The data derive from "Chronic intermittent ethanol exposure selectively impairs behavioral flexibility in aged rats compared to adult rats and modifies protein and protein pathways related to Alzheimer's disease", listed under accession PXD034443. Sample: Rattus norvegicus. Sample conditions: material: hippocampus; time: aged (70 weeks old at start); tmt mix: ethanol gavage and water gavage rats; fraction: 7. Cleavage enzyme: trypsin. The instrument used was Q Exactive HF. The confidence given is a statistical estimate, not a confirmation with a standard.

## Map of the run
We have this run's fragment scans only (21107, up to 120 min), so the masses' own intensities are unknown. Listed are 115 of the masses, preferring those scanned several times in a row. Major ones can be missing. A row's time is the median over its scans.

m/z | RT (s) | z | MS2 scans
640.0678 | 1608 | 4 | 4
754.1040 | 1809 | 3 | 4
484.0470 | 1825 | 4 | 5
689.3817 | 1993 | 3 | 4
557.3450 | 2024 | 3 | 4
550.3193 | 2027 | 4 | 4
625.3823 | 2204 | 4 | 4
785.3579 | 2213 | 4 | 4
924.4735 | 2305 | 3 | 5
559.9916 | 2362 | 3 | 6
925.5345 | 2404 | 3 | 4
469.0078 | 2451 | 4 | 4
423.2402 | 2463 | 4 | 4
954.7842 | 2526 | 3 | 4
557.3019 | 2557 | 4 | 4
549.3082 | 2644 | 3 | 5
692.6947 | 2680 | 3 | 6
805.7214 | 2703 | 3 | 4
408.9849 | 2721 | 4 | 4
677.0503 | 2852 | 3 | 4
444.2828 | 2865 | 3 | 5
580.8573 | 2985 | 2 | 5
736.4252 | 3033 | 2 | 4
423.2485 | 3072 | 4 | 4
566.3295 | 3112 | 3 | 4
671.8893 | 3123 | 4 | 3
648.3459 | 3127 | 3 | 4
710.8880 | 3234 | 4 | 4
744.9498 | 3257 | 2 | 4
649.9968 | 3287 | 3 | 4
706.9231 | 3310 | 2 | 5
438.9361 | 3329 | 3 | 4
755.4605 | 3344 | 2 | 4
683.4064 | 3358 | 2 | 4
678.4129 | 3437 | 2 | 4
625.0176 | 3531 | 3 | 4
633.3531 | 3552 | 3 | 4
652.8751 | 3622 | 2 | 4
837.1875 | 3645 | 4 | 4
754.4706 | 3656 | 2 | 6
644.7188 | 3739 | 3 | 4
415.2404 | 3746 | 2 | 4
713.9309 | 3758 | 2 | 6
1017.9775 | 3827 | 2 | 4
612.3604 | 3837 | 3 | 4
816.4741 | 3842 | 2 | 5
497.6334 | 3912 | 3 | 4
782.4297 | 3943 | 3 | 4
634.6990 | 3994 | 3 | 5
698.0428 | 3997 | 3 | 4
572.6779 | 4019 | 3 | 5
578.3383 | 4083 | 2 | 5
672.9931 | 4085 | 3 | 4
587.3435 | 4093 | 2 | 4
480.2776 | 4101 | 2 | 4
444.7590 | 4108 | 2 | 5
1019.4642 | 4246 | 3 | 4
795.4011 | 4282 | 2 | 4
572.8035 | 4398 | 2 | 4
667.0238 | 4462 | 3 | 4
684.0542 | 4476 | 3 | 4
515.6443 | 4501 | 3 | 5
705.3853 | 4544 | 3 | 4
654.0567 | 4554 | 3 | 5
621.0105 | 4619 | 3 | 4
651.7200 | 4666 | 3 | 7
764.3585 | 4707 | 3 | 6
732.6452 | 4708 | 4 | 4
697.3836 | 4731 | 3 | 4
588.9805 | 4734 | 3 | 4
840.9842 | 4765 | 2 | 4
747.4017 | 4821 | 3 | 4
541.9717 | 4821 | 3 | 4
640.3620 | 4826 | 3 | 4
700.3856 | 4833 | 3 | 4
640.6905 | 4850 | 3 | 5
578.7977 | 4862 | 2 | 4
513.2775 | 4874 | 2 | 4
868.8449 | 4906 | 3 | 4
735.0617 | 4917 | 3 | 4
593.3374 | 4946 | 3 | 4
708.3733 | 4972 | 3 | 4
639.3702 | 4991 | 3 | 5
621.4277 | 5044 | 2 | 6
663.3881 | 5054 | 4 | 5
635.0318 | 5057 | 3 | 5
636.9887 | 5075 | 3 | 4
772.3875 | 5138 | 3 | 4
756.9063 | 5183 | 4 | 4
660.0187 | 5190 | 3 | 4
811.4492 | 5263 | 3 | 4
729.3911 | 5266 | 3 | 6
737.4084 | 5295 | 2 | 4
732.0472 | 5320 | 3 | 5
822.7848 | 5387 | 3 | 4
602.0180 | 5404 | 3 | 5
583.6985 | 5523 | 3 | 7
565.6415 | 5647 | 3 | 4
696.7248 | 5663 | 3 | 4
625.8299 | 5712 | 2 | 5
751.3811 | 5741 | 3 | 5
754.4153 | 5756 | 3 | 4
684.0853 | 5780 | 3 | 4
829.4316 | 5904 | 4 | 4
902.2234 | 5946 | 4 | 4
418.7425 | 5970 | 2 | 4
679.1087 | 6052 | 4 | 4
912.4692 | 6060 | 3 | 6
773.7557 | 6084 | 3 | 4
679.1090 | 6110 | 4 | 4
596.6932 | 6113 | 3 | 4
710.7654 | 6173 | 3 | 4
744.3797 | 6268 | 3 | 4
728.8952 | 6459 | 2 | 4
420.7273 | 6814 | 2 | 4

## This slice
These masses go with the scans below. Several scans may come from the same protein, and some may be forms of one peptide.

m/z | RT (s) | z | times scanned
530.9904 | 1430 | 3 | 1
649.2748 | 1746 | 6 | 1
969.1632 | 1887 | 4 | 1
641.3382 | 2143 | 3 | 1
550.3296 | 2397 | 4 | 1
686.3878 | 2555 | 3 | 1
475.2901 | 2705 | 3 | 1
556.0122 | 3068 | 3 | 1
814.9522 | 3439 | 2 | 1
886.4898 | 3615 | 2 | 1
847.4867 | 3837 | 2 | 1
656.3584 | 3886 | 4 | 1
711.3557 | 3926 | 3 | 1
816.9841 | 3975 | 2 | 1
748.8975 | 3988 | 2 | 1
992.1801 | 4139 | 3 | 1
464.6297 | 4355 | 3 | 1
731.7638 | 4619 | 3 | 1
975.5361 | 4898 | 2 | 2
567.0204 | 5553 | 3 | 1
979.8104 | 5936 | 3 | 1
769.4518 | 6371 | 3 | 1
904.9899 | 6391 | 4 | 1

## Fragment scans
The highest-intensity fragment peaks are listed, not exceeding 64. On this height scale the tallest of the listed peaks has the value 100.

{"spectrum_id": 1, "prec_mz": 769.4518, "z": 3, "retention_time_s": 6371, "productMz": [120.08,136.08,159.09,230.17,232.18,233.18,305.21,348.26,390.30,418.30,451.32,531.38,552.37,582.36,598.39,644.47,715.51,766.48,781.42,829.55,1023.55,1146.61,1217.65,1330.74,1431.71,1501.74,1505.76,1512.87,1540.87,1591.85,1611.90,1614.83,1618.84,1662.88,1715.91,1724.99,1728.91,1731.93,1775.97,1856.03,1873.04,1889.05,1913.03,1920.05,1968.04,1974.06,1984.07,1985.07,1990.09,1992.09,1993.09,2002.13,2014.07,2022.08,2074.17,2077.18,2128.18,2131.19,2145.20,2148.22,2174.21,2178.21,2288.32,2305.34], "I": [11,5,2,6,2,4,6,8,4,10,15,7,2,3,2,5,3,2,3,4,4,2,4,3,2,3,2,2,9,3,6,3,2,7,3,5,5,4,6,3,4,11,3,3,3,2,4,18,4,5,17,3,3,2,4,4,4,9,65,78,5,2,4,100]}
Putative IDs:
- [TMTpro]-ILLANFLAQTEALMK[TMTpro] with a sodium ion in place of a proton (+21.982 Da); the site is not settled, probability 0.90
Source protein: Glucose-6-phosphate isomerase (Gpi, Q6P6V0)
Identified fragments:
- y1, 451.32
- y14, 1889.05
- imm. F, 120.08
- b1, 418.30
- b11, 1540.87
- y12, 1662.88
- b2, 531.38
- tag ion, 305.21
- b12, 1611.90
- y13, 1775.97
- b13, 1724.99
- b3, 644.47
- b5, 829.55
- a1, 390.30
- y8, 1217.65
- b14, 1856.03
- b4, 715.51
- y11, 1591.85
- y9, 1330.74
- y2, 582.36
- a11, 1512.87
- y4, 766.48
- y7, 1146.61

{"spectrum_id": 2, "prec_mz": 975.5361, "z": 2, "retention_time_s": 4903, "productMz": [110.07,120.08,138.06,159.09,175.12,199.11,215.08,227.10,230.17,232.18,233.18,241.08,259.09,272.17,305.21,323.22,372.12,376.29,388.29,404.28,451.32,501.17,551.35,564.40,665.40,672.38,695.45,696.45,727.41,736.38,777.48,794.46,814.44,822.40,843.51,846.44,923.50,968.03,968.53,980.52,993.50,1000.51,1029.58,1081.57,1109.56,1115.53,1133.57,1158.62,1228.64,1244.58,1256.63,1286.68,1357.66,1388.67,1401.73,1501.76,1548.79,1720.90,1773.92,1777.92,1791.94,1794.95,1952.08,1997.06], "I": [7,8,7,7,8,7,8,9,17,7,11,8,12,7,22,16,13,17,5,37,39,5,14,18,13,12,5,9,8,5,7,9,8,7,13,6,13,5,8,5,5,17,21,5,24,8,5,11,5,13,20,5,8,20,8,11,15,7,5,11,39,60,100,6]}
Putative IDs:
- [TMTpro]-VFNQEGEFMLK[TMTpro], probability 0.99
Source protein: Tripartite motif-containing protein 2 (Trim2, D3ZQG6)
Identified fragments:
- y1, 451.32
- b1, 404.28
- tag ion, 305.21
- y2, 564.40
- a1, 376.29
- b2, 551.35
- b3, 665.40
- imm. F, 120.08
- y3, 695.45

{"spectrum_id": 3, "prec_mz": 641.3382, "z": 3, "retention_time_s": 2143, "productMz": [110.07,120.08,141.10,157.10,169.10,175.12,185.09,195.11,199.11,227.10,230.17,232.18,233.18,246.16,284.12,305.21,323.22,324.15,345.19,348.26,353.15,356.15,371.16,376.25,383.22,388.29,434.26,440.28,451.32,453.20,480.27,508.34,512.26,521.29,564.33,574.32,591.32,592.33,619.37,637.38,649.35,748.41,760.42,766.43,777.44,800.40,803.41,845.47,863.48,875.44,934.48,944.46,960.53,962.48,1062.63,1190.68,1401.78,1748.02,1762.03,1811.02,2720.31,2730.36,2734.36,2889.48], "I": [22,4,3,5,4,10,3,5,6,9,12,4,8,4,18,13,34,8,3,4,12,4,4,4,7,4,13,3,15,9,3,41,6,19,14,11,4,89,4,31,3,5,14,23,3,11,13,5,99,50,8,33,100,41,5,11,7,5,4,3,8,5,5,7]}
Putative IDs:
- [TMTpro]-ESAPADSPPEEGK[TMTpro], probability 0.99
Source protein: Isoform 3 of Breast carcinoma-amplified sequence 1 homolog (Bcas1, Q3ZB98-3) (or a close relative)
Identified fragments:
- y6, 960.53
- y5, 863.48
- b3, 592.33
- b6, 875.44
- b7, 962.48
- y2, 508.34
- b7-18, 944.46
- y3, 637.38
- y4, 766.43
- b2, 521.29
- internal PAD, 284.12
- y1, 451.32
- b5, 760.42
- a3, 564.33
- tag ion, 305.21
- b1, 434.26
- b3-18, 574.32
- internal PE, 227.10
- internal PPEE, 453.20
- internal PPE, 324.15
- a7, 934.48
- internal PE-28, 199.11
- y4-18, 748.41
- internal PP, 195.11
- y5-18, 845.47
- internal SP-28, 157.10
- internal AP, 169.10
- internal PADS, 371.16
- y3-18, 619.37
- internal PEE, 356.15
- internal AP-28, 141.10
- internal SP, 185.09

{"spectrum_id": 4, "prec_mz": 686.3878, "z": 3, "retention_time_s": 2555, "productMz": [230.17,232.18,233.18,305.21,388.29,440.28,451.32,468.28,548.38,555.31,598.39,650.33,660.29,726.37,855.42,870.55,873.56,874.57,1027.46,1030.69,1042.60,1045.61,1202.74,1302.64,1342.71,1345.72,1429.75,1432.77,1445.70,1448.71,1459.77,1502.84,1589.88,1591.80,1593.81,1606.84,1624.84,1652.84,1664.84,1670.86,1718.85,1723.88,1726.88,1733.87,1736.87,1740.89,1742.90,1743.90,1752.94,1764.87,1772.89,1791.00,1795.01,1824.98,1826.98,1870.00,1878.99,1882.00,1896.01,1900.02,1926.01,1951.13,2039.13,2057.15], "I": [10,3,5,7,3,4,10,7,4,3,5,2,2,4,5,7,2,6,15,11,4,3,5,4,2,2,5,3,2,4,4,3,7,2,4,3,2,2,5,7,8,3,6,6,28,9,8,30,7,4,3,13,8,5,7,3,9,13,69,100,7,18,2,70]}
Putative IDs:
- [TMTpro]-YSGNEGDK[TMTpro]FK[TMTpro], probability 0.90
Source protein: Protein S100-A4 (S100a4, P05942)
Identified fragments:
- p, 2057.15
- b7, 1027.46
- y3, 1030.69
- y1, 451.32
- y9, 1589.88
- b1, 468.28
- tag ion, 305.21
- b5, 855.42
- y5, 1202.74
- y2, 598.39
- b4, 726.37
- a1, 440.28
- b8, 1459.77
- b9, 1606.84
- y8, 1502.84
- b2, 555.31

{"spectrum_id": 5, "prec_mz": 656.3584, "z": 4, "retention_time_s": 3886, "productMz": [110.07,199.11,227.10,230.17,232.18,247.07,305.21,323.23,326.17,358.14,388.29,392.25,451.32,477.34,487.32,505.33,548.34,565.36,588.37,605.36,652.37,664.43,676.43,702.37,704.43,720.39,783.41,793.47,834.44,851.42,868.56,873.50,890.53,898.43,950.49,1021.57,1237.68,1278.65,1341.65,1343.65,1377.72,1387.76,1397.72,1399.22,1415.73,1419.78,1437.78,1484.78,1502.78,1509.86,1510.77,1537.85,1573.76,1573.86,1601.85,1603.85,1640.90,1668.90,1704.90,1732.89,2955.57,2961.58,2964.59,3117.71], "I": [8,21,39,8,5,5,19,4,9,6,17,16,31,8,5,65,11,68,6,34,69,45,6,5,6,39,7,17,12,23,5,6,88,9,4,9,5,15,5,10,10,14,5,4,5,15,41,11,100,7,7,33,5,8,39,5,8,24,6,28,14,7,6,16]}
Putative IDs:
- [TMTpro]-SIM[Oxidation]MDGK[TMTpro]DVMPEVNK[TMTpro], probability 0.98
Source protein: Glucose-6-phosphate isomerase (Gpi, Q6P6V0)
Identified fragments:
- b8, 1502.78
- y5, 890.53
- b3, 652.37
- y2, 565.36
- b2, 505.33
- y3, 664.43
- internal DGK[TMTpro]D, 720.39
- internal PE, 227.10
- b9, 1601.85
- internal DGK[TMTpro], 605.36
- b9-64, 1537.85
- y1, 451.32
- b10, 1732.89
- b10-64, 1668.90
- internal PE-28, 199.11
- tag ion, 305.21
- y4, 793.47
- b1, 392.25
- b7, 1387.76
- b5-64, 834.44
- y2-17, 548.34
- b8-18, 1484.78
- b5, 898.43
- y6, 1021.57
- internal PEV, 326.17
- a2, 477.34
- a9, 1573.86
- b4, 783.41
- y5-17, 873.50
- b3-64, 588.37
- a10, 1704.90
- internal MPE, 358.14
- internal GK[TMTpro]DV, 704.43
- internal MD, 247.07
- b2-18, 487.32

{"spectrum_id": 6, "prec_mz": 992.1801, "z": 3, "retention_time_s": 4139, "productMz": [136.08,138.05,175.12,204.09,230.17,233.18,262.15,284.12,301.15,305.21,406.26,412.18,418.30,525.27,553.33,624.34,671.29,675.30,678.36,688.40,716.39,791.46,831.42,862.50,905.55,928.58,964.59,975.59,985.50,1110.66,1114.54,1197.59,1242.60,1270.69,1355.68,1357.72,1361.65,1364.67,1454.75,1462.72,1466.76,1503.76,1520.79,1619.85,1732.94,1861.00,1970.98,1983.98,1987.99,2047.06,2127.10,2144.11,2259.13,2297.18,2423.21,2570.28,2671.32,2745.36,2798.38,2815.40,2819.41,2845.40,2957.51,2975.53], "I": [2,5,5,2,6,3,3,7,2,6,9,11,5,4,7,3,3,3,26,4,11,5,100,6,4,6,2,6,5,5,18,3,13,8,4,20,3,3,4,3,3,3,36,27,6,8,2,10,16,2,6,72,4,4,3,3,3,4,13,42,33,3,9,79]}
Putative IDs:
- [TMTpro]-TFYDPGEQIVYSC[Carbamidomethyl]K[TMTpro]PGYVSR, probability 0.99
Source protein: Beta-2-glycoprotein 1 (Apoh, A6HK92)
Identified fragments:
- b4, 831.42
- y16, 2144.11
- y10, 1520.79
- y11, 1619.85
- y6, 678.36
- y9, 1357.72
- b7, 1114.54
- b8, 1242.60
- b3, 716.39
- internal PGEQ, 412.18
- b1, 406.26
- y8, 1270.69
- y13, 1861.00
- internal PGE, 284.12
- b2, 553.33
- tag ion, 305.21
- y16-17, 2127.10
- y12, 1732.94
- y7, 1110.66
- b6, 985.50
- y1, 175.12
- b9, 1355.68
- b10, 1454.75
- b14, 2297.18
- a3, 688.40
- y17, 2259.13
- internal PGEQI, 525.27
- y2, 262.15
- internal PGEQIV, 624.34
- y10-17, 1503.76
- imm. Y, 136.08
- y15, 2047.06

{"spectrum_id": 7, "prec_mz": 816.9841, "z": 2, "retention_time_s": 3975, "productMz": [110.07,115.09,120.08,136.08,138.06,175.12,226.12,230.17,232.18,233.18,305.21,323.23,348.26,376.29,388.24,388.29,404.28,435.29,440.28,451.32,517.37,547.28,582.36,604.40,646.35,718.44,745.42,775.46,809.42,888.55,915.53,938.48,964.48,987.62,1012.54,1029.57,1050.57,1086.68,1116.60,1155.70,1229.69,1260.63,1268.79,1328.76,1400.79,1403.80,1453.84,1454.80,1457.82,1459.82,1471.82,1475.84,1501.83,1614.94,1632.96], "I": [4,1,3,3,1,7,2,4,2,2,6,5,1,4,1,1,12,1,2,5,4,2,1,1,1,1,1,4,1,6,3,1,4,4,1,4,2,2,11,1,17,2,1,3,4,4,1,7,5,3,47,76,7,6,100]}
Putative IDs:
- [TMTpro]-VISNGLVVSGVER, probability 0.99
Source protein: Reelin (Reln, P58751)
Identified fragments:
- p, 1632.96
- y12, 1229.69
- b1, 404.28
- y11, 1116.60
- y1, 175.12
- tag ion, 305.21
- b6, 888.55
- b2, 517.37
- a1, 376.29
- b7, 987.62
- b5, 775.46
- y10, 1029.57
- y9, 915.53
- b8, 1086.68
- y5, 547.28
- y6, 646.35
- y7, 745.42
- b9-18, 1155.70
- b4, 718.44
- y10-17, 1012.54
- b3, 604.40

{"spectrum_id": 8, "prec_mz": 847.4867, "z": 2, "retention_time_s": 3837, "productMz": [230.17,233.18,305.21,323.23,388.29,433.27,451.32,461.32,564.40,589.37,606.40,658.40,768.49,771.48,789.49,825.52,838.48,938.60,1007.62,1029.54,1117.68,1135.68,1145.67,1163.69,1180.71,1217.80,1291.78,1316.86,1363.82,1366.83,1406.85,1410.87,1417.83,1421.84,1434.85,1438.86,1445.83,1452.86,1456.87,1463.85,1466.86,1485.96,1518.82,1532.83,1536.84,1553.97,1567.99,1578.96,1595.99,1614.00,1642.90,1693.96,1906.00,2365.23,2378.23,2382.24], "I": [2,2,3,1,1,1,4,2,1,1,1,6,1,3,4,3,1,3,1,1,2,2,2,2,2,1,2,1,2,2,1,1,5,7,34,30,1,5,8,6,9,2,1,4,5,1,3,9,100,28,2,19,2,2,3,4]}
Putative IDs:
- [TMTpro]-RQS[Phospho]LGGFLK[TMTpro], probability 0.90
Source protein: Isoform 3 of Breast carcinoma-amplified sequence 1 homolog (Bcas1, Q3ZB98-3) (or a close relative)
Identified fragments:
- p, 1693.96
- b3-98, 658.40
- y1, 451.32
- y5, 825.52
- b4-98, 771.48
- tag ion, 305.21
- y6, 938.60
- b1, 461.32
- y8-98, 1135.68
- b8-98, 1145.67
- y2, 564.40
- b2, 589.37
- p-18(2+), 838.48
- y7-98, 1007.62
- y4, 768.49

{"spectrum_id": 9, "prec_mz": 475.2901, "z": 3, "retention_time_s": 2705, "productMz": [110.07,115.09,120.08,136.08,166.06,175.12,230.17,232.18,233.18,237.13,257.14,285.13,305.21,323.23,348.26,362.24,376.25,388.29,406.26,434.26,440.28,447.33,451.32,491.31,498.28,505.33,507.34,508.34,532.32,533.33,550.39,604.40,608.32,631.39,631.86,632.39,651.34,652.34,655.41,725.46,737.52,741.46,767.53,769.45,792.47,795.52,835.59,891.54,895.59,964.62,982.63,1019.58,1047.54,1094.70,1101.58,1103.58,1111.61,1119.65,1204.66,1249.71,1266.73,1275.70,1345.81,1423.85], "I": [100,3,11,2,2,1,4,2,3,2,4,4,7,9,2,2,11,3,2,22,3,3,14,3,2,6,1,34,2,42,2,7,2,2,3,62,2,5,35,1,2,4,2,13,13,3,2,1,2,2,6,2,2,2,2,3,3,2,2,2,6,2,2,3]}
Putative IDs:
- [TMTpro]-EVVHFGK[TMTpro], probability 0.99
Source protein: Reelin (Reln, P58751)
Identified fragments:
- imm. H, 110.07
- b3, 632.39
- b2, 533.33
- y3, 655.41
- y2, 508.34
- b1, 434.26
- y1, 451.32
- b4, 769.45
- y4, 792.47
- imm. F, 120.08
- a3, 604.40
- tag ion, 305.21
- a2, 505.33
- internal HF, 285.13
- internal HF-28, 257.14
- a4, 741.46
- p, 1423.85
- y2-17, 491.31
- a1, 406.26
- internal VH, 237.13
- y5, 891.54

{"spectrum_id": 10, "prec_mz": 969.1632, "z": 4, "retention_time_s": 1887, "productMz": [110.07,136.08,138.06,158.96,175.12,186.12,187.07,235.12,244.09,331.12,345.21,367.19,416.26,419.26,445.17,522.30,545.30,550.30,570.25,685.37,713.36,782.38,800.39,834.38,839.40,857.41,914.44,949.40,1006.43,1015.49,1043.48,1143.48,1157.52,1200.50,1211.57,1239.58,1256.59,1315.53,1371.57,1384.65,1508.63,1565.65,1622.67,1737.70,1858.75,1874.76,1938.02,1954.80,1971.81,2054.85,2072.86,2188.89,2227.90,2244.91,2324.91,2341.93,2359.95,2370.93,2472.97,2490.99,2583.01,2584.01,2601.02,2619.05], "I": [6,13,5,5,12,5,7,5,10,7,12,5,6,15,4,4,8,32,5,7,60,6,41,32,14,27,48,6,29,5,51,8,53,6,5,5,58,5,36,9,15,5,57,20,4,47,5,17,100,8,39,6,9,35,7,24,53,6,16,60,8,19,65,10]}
Putative IDs:
- [TMTpro]-NMYSGGENVQMNGDTPHDGGHGGGGHGDC[Carbamidomethyl]EELQR, probability 0.99
Source protein: Electrogenic sodium bicarbonate cotransporter 1 (Slc4a4, Q9JI66)
Identified fragments:
- y19, 1971.81
- y25-17, 2601.02
- b3, 713.36
- b9, 1256.59
- y16, 1622.67
- b8, 1157.52
- b7, 1043.48
- b6, 914.44
- y18, 1874.76
- b4, 800.39
- y20, 2072.86
- y13, 1371.57
- y22, 2244.91
- b2, 550.30
- y6, 834.38
- y8, 1006.43
- b5, 857.41
- y23-17, 2341.93
- y17, 1737.70
- y19-17, 1954.80
- y24-17, 2472.97
- y14, 1508.63
- b1, 419.26
- b5-18, 839.40
- imm. Y, 136.08
- y1, 175.12
- internal EN, 244.09
- b10, 1384.65
- y20-18, 2054.85
- y9, 1143.48
- y4, 545.30
- a3, 685.37
- internal GE, 187.07
- internal SGGE, 331.12
- y3, 416.26
- imm. H, 110.07
- y10, 1200.50
- b4-18, 782.38
- y7, 949.40
- a7, 1015.49
- y15, 1565.65
- internal PH, 235.12
- a2, 522.30

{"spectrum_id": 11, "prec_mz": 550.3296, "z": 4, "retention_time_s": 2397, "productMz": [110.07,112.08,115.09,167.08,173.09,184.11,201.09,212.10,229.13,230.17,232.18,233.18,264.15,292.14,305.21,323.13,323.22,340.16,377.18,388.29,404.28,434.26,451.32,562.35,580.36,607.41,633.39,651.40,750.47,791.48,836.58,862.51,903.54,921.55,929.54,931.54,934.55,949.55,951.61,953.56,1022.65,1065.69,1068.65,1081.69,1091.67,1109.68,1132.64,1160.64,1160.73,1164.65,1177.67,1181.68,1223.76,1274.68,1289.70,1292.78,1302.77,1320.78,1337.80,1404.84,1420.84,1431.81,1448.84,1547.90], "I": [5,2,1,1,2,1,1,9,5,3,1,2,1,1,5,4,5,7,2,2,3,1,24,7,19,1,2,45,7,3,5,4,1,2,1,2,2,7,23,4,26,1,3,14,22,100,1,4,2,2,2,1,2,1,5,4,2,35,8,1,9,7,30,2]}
Putative IDs:
- [TMTpro]-VK[TMTpro]DASPNQVAEK[TMTpro], probability 0.99
Source protein: ER membrane protein complex subunit 8 (Emc8, Q5FVL2)
Identified fragments:
- b5, 1109.68
- y3, 651.40
- b7, 1320.78
- b8, 1448.84
- b4, 1022.65
- y1, 451.32
- b3, 951.61
- b5-18, 1091.67
- y2, 580.36
- a5, 1081.69
- internal PN, 212.10
- a8, 1420.84
- b8-17, 1431.81
- y4, 750.47
- y2-18, 562.35
- internal PNQ, 340.16
- b2, 836.58
- tag ion, 305.21
- a7, 1292.78
- b1, 404.28
- internal AE-28, 173.09
- y3-18, 633.39
- b9, 1547.90
- b7-18, 1302.77
- internal AE, 201.09
- internal PN-28, 184.11

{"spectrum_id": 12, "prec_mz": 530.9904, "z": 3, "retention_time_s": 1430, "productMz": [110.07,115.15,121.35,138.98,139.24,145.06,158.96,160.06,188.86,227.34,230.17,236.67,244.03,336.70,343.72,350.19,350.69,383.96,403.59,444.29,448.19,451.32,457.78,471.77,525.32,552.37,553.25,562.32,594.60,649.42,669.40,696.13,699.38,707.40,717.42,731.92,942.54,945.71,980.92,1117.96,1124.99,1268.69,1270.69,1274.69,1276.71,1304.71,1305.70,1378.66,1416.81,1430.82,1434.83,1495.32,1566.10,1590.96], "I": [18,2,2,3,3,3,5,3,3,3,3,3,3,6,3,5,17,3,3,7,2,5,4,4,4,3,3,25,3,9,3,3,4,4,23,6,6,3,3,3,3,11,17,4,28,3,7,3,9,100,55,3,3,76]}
Putative IDs:
- [TMTpro]-RPQQQPTK[TMTpro], probability 0.90
Source protein: Thioredoxin-related transmembrane protein 1 (Tmx1, A0A8I6A1Z5)
Identified fragments:
- p, 1590.96
- b7-17(2+), 562.32
- y3, 649.42
- b5, 942.54
- y1, 451.32
- b5(2+), 471.77
- p-17(3+), 525.32
- y2, 552.37
- b3(2+), 343.72
- b3-17, 669.40

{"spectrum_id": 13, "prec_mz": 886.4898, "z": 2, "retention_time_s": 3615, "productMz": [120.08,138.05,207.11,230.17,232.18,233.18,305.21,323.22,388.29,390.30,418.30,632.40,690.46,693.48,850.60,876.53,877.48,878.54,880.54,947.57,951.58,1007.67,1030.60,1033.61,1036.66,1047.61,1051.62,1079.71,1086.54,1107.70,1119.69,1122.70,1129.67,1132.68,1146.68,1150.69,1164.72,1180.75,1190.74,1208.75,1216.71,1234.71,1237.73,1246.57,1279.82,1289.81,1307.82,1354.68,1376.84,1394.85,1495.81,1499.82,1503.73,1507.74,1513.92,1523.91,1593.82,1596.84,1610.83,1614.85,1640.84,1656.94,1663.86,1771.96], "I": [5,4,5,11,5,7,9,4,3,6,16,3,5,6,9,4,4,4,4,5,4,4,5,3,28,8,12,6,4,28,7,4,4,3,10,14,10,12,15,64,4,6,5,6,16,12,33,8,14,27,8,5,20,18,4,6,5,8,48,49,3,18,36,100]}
Putative IDs: no reliable match

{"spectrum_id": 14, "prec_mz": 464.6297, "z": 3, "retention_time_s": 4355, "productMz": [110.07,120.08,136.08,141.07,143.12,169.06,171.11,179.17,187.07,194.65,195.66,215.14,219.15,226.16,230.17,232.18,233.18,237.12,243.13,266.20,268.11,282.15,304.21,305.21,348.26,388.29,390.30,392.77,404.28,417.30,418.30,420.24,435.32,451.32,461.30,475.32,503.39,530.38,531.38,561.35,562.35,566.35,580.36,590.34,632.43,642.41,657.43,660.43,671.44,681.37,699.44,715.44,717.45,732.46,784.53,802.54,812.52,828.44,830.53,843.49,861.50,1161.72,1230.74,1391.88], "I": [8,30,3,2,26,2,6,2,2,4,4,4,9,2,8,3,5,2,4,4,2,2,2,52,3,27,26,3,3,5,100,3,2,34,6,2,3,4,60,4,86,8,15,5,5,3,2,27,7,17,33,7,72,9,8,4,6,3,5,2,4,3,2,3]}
Putative IDs:
- [TMTpro]-LLPPSEK[TMTpro], probability 0.85
Source protein: Heterogeneous nuclear ribonucleoprotein U-like protein 2 (Hnrnpul2, A6HZV0)
Identified fragments:
- b1, 418.30
- y2-18, 562.35
- b2, 531.38
- tag ion, 305.21
- y1, 451.32
- a1, 390.30
- y2, 580.36
- a5, 784.53
- b5, 812.52
- y5, 861.50
- p, 1391.88
- a2, 503.39
- internal PPS, 282.15
- y1(2+), 226.16
- y5-18, 843.49

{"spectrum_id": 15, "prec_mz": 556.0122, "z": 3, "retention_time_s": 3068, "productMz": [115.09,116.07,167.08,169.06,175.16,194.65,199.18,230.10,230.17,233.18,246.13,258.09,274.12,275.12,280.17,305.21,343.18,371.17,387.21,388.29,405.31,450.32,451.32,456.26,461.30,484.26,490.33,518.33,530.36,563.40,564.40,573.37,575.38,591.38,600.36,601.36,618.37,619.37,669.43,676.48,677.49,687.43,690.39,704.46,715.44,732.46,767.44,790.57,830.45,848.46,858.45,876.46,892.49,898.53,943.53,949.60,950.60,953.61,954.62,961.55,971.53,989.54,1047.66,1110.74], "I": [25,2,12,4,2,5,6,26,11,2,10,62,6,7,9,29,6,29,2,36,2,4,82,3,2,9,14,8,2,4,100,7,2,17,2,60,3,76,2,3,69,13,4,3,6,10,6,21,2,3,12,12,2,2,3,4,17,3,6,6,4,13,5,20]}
Putative IDs:
- [TMTpro]-LC[Carbamidomethyl]SPNLLIK[TMTpro], probability 0.95
Source protein: RCG25620 (rCG_25620, A6I247)
Identified fragments:
- y2, 564.40
- y1, 451.32
- y3, 677.49
- tag ion, 305.21
- y4, 790.57
- b6, 989.54
- b5, 876.46
- b5-18, 858.45
- a6, 961.55
- b6-18, 971.53
- a5, 848.46

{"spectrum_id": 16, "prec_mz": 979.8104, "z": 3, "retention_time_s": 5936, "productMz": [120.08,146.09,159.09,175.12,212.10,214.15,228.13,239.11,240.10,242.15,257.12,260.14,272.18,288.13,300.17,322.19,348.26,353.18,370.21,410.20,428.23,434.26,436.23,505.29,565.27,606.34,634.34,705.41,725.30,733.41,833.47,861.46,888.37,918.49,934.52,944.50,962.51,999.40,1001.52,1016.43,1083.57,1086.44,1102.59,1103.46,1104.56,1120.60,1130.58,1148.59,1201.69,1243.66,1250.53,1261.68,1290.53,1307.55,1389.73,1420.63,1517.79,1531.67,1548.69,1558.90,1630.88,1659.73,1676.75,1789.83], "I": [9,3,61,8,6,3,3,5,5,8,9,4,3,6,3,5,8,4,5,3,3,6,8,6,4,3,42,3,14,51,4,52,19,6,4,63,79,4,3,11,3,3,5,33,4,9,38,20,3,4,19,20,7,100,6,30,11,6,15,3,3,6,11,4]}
Putative IDs:
- [TMTpro]-EAEVQTWLQQIGFSQYC[Carbamidomethyl]ENFR, probability 0.99
Source protein: NAD(+) hydrolase SARM1 (Sarm1, D3ZUM2)
Identified fragments:
- y10, 1307.55
- b6, 962.51
- b6-18, 944.50
- imm. W, 159.09
- b5, 861.46
- b4, 733.41
- b3, 634.34
- b7-18, 1130.58
- y8, 1103.46
- y11, 1420.63
- b8, 1261.68
- b7, 1148.59
- y6, 888.37
- y9, 1250.53
- y12, 1548.69
- y5, 725.30
- b10, 1517.79
- y7, 1016.43
- y13, 1676.75
- a7, 1120.60
- internal QQ, 257.12
- imm. F, 120.08
- y3, 436.23
- internal LQ, 242.15
- y1, 175.12
- y10-17, 1290.53
- internal TW, 288.13
- b1, 434.26
- b9, 1389.73
- b2, 505.29
- y12-17, 1531.67
- y13-17, 1659.73
- internal LQQ, 370.21
- y2, 322.19
- internal TW-28, 260.14
- a6, 934.52
- b8-18, 1243.66
- y14, 1789.83
- y4, 565.27
- a5, 833.47
- y7-17, 999.40
- internal WLQ, 428.23
- a4, 705.41
- internal WL-28, 272.18
- internal VQ, 228.13
- b11, 1630.88
- internal LQ-28, 214.15
- y8-17, 1086.44
- a3, 606.34
- internal WL, 300.17

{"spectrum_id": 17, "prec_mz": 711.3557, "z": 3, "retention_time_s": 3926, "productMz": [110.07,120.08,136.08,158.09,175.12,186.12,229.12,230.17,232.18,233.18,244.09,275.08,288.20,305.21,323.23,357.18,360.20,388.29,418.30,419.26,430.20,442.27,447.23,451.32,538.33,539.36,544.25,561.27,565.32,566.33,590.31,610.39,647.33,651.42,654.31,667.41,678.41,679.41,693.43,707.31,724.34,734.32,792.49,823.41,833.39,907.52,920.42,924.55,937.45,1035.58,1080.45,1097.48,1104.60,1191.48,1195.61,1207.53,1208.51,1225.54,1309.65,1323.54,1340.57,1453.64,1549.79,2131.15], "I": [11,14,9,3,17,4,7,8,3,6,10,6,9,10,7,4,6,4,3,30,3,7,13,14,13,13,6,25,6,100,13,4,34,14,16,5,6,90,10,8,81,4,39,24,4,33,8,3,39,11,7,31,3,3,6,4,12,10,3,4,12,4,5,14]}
Putative IDs:
- [TMTpro]-NFILDQC[Carbamidomethyl]NVYNSGQR, probability 0.99
Source protein: Heterogeneous nuclear ribonucleoprotein U-like protein 2 (Hnrnpul2, A6HZV0)
Identified fragments:
- b2, 566.33
- b3, 679.41
- y6, 724.34
- b4, 792.49
- y8, 937.45
- b5, 907.52
- y9, 1097.48
- b1, 419.26
- y5, 561.27
- y7, 823.41
- y1, 175.12
- imm. F, 120.08
- a3, 651.42
- y4, 447.23
- a2, 538.33
- y11, 1340.57
- y10-17, 1208.51
- b6, 1035.58
- tag ion, 305.21
- internal DQ, 244.09
- y10, 1225.54
- imm. Y, 136.08
- y8-17, 920.42
- y6-17, 707.31
- internal LD, 229.12
- y9-17, 1080.45
- internal C[Carbamidomethyl]N, 275.08
- y5-17, 544.25
- y3, 360.20
- b7, 1195.61
- internal LDQ, 357.18
- y10-18, 1207.53
- y12, 1453.64
- y11-17, 1323.54
- y1-17, 158.09
- y4-17, 430.20
- b8, 1309.65

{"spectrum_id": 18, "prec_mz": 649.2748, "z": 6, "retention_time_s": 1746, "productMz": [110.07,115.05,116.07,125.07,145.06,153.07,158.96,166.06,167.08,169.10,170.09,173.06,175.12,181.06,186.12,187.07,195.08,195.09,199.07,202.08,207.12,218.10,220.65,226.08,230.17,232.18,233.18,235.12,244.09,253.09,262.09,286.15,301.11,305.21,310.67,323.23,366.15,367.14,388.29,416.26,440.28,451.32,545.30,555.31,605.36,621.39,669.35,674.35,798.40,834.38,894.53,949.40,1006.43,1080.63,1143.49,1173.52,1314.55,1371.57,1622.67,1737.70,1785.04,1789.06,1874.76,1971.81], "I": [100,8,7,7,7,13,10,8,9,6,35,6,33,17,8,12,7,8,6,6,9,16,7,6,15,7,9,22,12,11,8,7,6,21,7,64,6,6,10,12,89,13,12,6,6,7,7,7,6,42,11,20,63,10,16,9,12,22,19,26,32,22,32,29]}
Relative to scan 10, the neutral mass is about 16.98 Da heavier. The peaks in common include scan 10's y7, y8, y9, y13, y16, y17, y18 and y19.
Putative IDs:
- [TMTpro]-NM[Oxidation]YSGGENVQMN[Deamidated]GDTPHDGGHGGGGHGDC[Carbamidomethyl]EELQR, probability 0.85
Source protein: Electrogenic sodium bicarbonate cotransporter 1 (Slc4a4, Q9JI66)
Identified fragments:
- imm. H, 110.07
- y8, 1006.43
- y6, 834.38
- y1, 175.12
- y18, 1874.76
- y19, 1971.81
- y17, 1737.70
- internal PH, 235.12
- y13, 1371.57
- tag ion, 305.21
- y7, 949.40
- y16, 1622.67
- y9, 1143.49
- y12, 1314.55
- internal EN, 244.09
- y4, 545.30
- internal GE, 187.07
- y3, 416.26
- internal HD, 253.09
- b8, 1173.52
- internal PH-28, 207.12
- internal GH, 195.09
- internal GG, 115.05
- internal SG, 145.06
- y5, 674.35
- y2-17, 286.15
- internal GEN, 301.11
- internal N[Deamidated]G, 173.06
- internal EN-18, 226.08
- internal SGG, 202.08
- internal HDGG, 367.14

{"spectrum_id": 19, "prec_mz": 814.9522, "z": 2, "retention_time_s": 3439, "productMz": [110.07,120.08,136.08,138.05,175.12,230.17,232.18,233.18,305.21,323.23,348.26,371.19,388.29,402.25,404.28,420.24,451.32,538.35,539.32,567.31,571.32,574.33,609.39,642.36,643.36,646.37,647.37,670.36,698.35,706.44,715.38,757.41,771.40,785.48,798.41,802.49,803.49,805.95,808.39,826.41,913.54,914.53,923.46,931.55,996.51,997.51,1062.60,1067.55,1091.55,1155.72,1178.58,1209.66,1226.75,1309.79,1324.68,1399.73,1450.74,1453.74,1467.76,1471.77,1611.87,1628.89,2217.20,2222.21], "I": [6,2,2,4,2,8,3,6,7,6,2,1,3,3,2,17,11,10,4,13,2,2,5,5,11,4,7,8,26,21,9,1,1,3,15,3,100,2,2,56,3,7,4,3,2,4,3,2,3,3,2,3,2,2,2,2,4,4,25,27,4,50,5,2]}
Putative IDs:
- [TMTpro]-DFMQPPASK[TMTpro], probability 0.99
Source protein: Protein MON2 homolog (Mon2, D3ZCG3)
Identified fragments:
- y5, 803.49
- b4, 826.41
- p, 1628.89
- b3, 698.35
- y4, 706.44
- b1, 420.24
- a4, 798.41
- b2, 567.31
- y1, 451.32
- y2, 538.35
- a3, 670.36
- tag ion, 305.21
- y6-17, 914.53
- y3, 609.39
- b5, 923.46
- a2, 539.32
- y8, 1209.66
- y6, 931.55
- y6-18, 913.54
- y5(2+), 402.25
- b7, 1091.55
- y5-18, 785.48
- y7, 1062.60
- b8, 1178.58
- imm. F, 120.08
- b4-18, 808.39
- p-18(2+), 805.95

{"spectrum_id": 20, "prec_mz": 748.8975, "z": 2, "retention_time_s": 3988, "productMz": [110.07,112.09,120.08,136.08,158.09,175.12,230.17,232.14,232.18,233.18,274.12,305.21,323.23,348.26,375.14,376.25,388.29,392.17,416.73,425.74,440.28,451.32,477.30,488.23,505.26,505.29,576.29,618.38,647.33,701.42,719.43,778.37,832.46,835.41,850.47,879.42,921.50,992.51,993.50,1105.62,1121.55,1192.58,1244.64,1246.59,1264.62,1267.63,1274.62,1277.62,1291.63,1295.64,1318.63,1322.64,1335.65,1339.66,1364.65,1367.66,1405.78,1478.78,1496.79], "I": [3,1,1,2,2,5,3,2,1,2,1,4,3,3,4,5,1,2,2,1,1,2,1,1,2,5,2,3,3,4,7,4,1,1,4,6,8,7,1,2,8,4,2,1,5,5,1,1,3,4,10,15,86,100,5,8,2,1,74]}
Putative IDs:
- [TMTpro]-AELTMAALC[Carbamidomethyl]GR, probability 0.99
Source protein: Protein MON2 homolog (Mon2, D3ZCG3)
Identified fragments:
- p, 1496.79
- b6, 921.50
- y10, 1121.55
- b4, 719.43
- y9, 992.51
- y8, 879.42
- y1, 175.12
- b2, 505.29
- b1, 376.25
- tag ion, 305.21
- b5, 850.47
- y7, 778.37
- b4-18, 701.42
- y3-17, 375.14
- b3, 618.38
- y6, 647.33
- a1, 348.26
- y5, 576.29
- y1-17, 158.09
- y2, 232.14
- b8, 1105.62
- y4, 505.26
- y3, 392.17
- internal MAA, 274.12
- imm. R-17, 112.09
- y4-17, 488.23
- b5-18, 832.46
- a2, 477.30

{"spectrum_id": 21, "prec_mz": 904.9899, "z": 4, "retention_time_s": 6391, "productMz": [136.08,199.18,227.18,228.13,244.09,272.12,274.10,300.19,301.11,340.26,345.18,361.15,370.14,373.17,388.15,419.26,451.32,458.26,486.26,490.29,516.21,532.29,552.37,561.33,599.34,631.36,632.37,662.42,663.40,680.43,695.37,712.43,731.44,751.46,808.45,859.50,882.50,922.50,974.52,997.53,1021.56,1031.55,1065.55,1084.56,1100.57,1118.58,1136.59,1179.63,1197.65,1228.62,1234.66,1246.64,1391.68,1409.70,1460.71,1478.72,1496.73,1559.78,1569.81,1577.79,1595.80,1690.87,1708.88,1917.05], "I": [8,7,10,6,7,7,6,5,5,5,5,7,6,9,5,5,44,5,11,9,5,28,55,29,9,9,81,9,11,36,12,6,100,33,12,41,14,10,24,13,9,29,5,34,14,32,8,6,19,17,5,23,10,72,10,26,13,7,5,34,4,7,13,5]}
Putative IDs:
- [TMTpro]-NAAAVQDGSQYSVLLIITDGVISDMAQTK[TMTpro], probability 0.99
Source protein: Copine-5 (Cpne5, A0A8I6A0U5)
Identified fragments:
- b5, 731.44
- b4, 632.37
- b11, 1409.70
- y2, 552.37
- y1, 451.32
- b6, 859.50
- y3, 680.43
- y7, 1084.56
- b13-18, 1577.79
- y4, 751.46
- b9, 1118.58
- b3, 561.33
- b8, 1031.55
- b12-18, 1478.72
- b7, 974.52
- b10, 1246.64
- y8, 1197.65
- b10-18, 1228.62
- y5, 882.50
- b9-18, 1100.57
- y6, 997.53
- b12, 1496.73
- b14, 1708.88
- y3-17, 663.40
- b11-18, 1391.68
- internal LL, 227.18
- y3-18, 662.42
- internal TDGV, 373.17
- b2, 490.29
- imm. Y, 136.08
- b14-18, 1690.87
- internal QD, 244.09
- internal LL-28, 199.18
- internal DGV, 272.12
- y8-18, 1179.63
- internal TDG, 274.10
- internal VQ, 228.13
- b16-18, 1917.05
- internal QDG, 301.11
- internal QDGS, 388.15
- internal LLI, 340.26
- b1, 419.26
- y12, 1569.81
- internal SVL, 300.19
- b13, 1595.80
Likely also present: [TMTpro]-FDGALNVDLTEFQTNLVPYPR/3 at m/z 905.14, with y4 532.29, y5 631.36, b4 695.37, b5 808.45, b6 922.50, b7 1021.56, b8 1136.59, y10 1234.66

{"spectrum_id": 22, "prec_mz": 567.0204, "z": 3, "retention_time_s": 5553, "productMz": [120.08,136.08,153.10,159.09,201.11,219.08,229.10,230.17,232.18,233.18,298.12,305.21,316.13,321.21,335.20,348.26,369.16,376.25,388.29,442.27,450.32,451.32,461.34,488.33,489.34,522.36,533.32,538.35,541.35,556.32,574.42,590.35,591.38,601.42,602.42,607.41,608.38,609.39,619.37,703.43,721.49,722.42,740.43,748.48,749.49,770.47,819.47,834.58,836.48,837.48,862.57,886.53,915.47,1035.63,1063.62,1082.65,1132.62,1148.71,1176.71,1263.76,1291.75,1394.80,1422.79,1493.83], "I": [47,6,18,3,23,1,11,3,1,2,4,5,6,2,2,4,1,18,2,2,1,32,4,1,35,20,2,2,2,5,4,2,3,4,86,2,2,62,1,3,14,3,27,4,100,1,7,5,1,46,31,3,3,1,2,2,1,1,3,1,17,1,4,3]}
Putative IDs:
- [TMTpro]-AILFLPMSAK[TMTpro], probability 0.99
Source protein: Fibroblast growth factor 2 (Fgf2, P13109)
Identified fragments:
- b4, 749.49
- b3, 602.42
- y3, 609.39
- imm. F, 120.08
- y5, 837.48
- b2, 489.34
- y1, 451.32
- b5, 862.57
- y4, 740.43
- internal PM-28, 201.11
- y2, 522.36
- b1, 376.25
- a4, 721.49
- internal PM, 229.10
- y5-18, 819.47
- internal PMS, 316.13
- tag ion, 305.21
- a5, 834.58
- a1, 348.26
- a3, 574.42
- internal PMS-18, 298.12
- a2, 461.34
- y4-18, 722.42
- y3-18, 591.38
- internal MS, 219.08

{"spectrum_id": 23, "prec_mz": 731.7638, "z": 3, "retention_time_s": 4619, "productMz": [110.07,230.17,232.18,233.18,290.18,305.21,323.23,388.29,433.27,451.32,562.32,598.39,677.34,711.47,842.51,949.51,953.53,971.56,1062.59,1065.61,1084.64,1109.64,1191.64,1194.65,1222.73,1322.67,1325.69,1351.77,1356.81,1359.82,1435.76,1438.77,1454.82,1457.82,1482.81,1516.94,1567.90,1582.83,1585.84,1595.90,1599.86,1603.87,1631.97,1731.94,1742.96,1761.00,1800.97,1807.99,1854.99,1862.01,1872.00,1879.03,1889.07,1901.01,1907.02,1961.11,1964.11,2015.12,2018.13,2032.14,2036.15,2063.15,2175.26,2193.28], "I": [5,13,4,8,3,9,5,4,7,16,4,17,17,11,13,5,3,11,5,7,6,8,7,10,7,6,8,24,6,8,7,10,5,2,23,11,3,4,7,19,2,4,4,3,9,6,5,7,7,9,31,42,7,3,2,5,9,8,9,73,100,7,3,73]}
Putative IDs:
- [TMTpro]-QEDK[TMTpro]LEMLFK[TMTpro], probability 0.99
Source protein: SEC24 homolog C, COPII coat complex component (Sec24c, A0A0G2K626)
Identified fragments:
- p, 2193.28
- b6, 1351.77
- b7, 1482.81
- b8, 1595.90
- b3, 677.34
- y2, 598.39
- y1, 451.32
- y4, 842.51
- y3, 711.47
- y5, 971.56
- y7, 1516.94
- tag ion, 305.21
- b9, 1742.96
- b4, 1109.64
- b5, 1222.73
- b1, 433.27
- y6, 1084.64
- y9, 1761.00
- a7, 1454.82
- b2, 562.32
- y8, 1631.97
- a8, 1567.90

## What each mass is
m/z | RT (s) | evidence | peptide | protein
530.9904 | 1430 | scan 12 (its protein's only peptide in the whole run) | [TMTpro]-RPQQQPTK[TMTpro] | Tmx1 (rests on one peptide)
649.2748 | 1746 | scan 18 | [TMTpro]-NM[Oxidation]YSGGENVQMN[Deamidated]GDTPHDGGHGGGGHGDC[Carbamidomethyl]EELQR | Slc4a4
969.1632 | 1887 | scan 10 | [TMTpro]-NMYSGGENVQMNGDTPHDGGHGGGGHGDC[Carbamidomethyl]EELQR | Slc4a4
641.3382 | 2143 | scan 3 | [TMTpro]-ESAPADSPPEEGK[TMTpro] | Bcas1 (or a close relative)
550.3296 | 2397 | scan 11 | [TMTpro]-VK[TMTpro]DASPNQVAEK[TMTpro] | Emc8
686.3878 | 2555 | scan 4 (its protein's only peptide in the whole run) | [TMTpro]-YSGNEGDK[TMTpro]FK[TMTpro] | S100a4 (rests on one peptide)
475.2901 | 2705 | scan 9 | [TMTpro]-EVVHFGK[TMTpro] | Reln
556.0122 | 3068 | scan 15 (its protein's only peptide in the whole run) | [TMTpro]-LC[Carbamidomethyl]SPNLLIK[TMTpro] | RCG25620 (A6I247) (rests on one peptide)
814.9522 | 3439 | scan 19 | [TMTpro]-DFMQPPASK[TMTpro] | Mon2
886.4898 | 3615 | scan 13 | unlabelled | -
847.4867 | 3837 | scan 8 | [TMTpro]-RQS[Phospho]LGGFLK[TMTpro] | Bcas1 (or a close relative)
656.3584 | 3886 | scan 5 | [TMTpro]-SIM[Oxidation]MDGK[TMTpro]DVMPEVNK[TMTpro] | Gpi
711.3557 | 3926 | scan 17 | [TMTpro]-NFILDQC[Carbamidomethyl]NVYNSGQR | Hnrnpul2
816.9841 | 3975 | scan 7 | [TMTpro]-VISNGLVVSGVER | Reln
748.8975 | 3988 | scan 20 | [TMTpro]-AELTMAALC[Carbamidomethyl]GR | Mon2
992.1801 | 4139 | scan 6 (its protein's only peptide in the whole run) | [TMTpro]-TFYDPGEQIVYSC[Carbamidomethyl]K[TMTpro]PGYVSR | Apoh (rests on one peptide)
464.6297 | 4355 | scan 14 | [TMTpro]-LLPPSEK[TMTpro] | Hnrnpul2
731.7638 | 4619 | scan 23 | [TMTpro]-QEDK[TMTpro]LEMLFK[TMTpro] | Sec24c
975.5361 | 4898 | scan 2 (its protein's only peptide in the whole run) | [TMTpro]-VFNQEGEFMLK[TMTpro] | Trim2 (rests on one peptide)
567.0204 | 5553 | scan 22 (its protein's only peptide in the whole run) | [TMTpro]-AILFLPMSAK[TMTpro] | Fgf2 (rests on one peptide)
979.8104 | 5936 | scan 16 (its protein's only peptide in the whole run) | [TMTpro]-EAEVQTWLQQIGFSQYC[Carbamidomethyl]ENFR | Sarm1 (rests on one peptide)
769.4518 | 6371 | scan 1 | [TMTpro]-ILLANFLAQTEALMK[TMTpro] + a sodium ion in place of a proton (+21.982 Da) (site open) | Gpi
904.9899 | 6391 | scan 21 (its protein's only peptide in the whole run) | [TMTpro]-NAAAVQDGSQYSVLLIITDGVISDMAQTK[TMTpro] | Cpne5 (rests on one peptide)

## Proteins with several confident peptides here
- Scans 1 and 5: 2 peptides of Glucose-6-phosphate isomerase (Gpi, Q6P6V0). These scans cover residues 110-124 and 424-438 of its 558 residues.
- Scans 3 and 8: 2 peptides of Isoform 3 of Breast carcinoma-amplified sequence 1 homolog (Bcas1, Q3ZB98-3). These scans cover residues 205-217 and 522-530 of its 556 residues. Each could also come from a close relative.
- Scans 7 and 9: 2 peptides of Reelin (Reln, P58751). These scans cover residues 2092-2098 and 3028-3040 of its 3462 residues.
- Scans 14 and 17: 2 peptides of Heterogeneous nuclear ribonucleoprotein U-like protein 2 (Hnrnpul2, A6HZV0). These scans cover residues 543-557 and 643-649 of its 758 residues.
- Scans 19 and 20: 2 peptides of Protein MON2 homolog (Mon2, D3ZCG3). These scans cover residues 581-591 and 1701-1709 of its 1715 residues.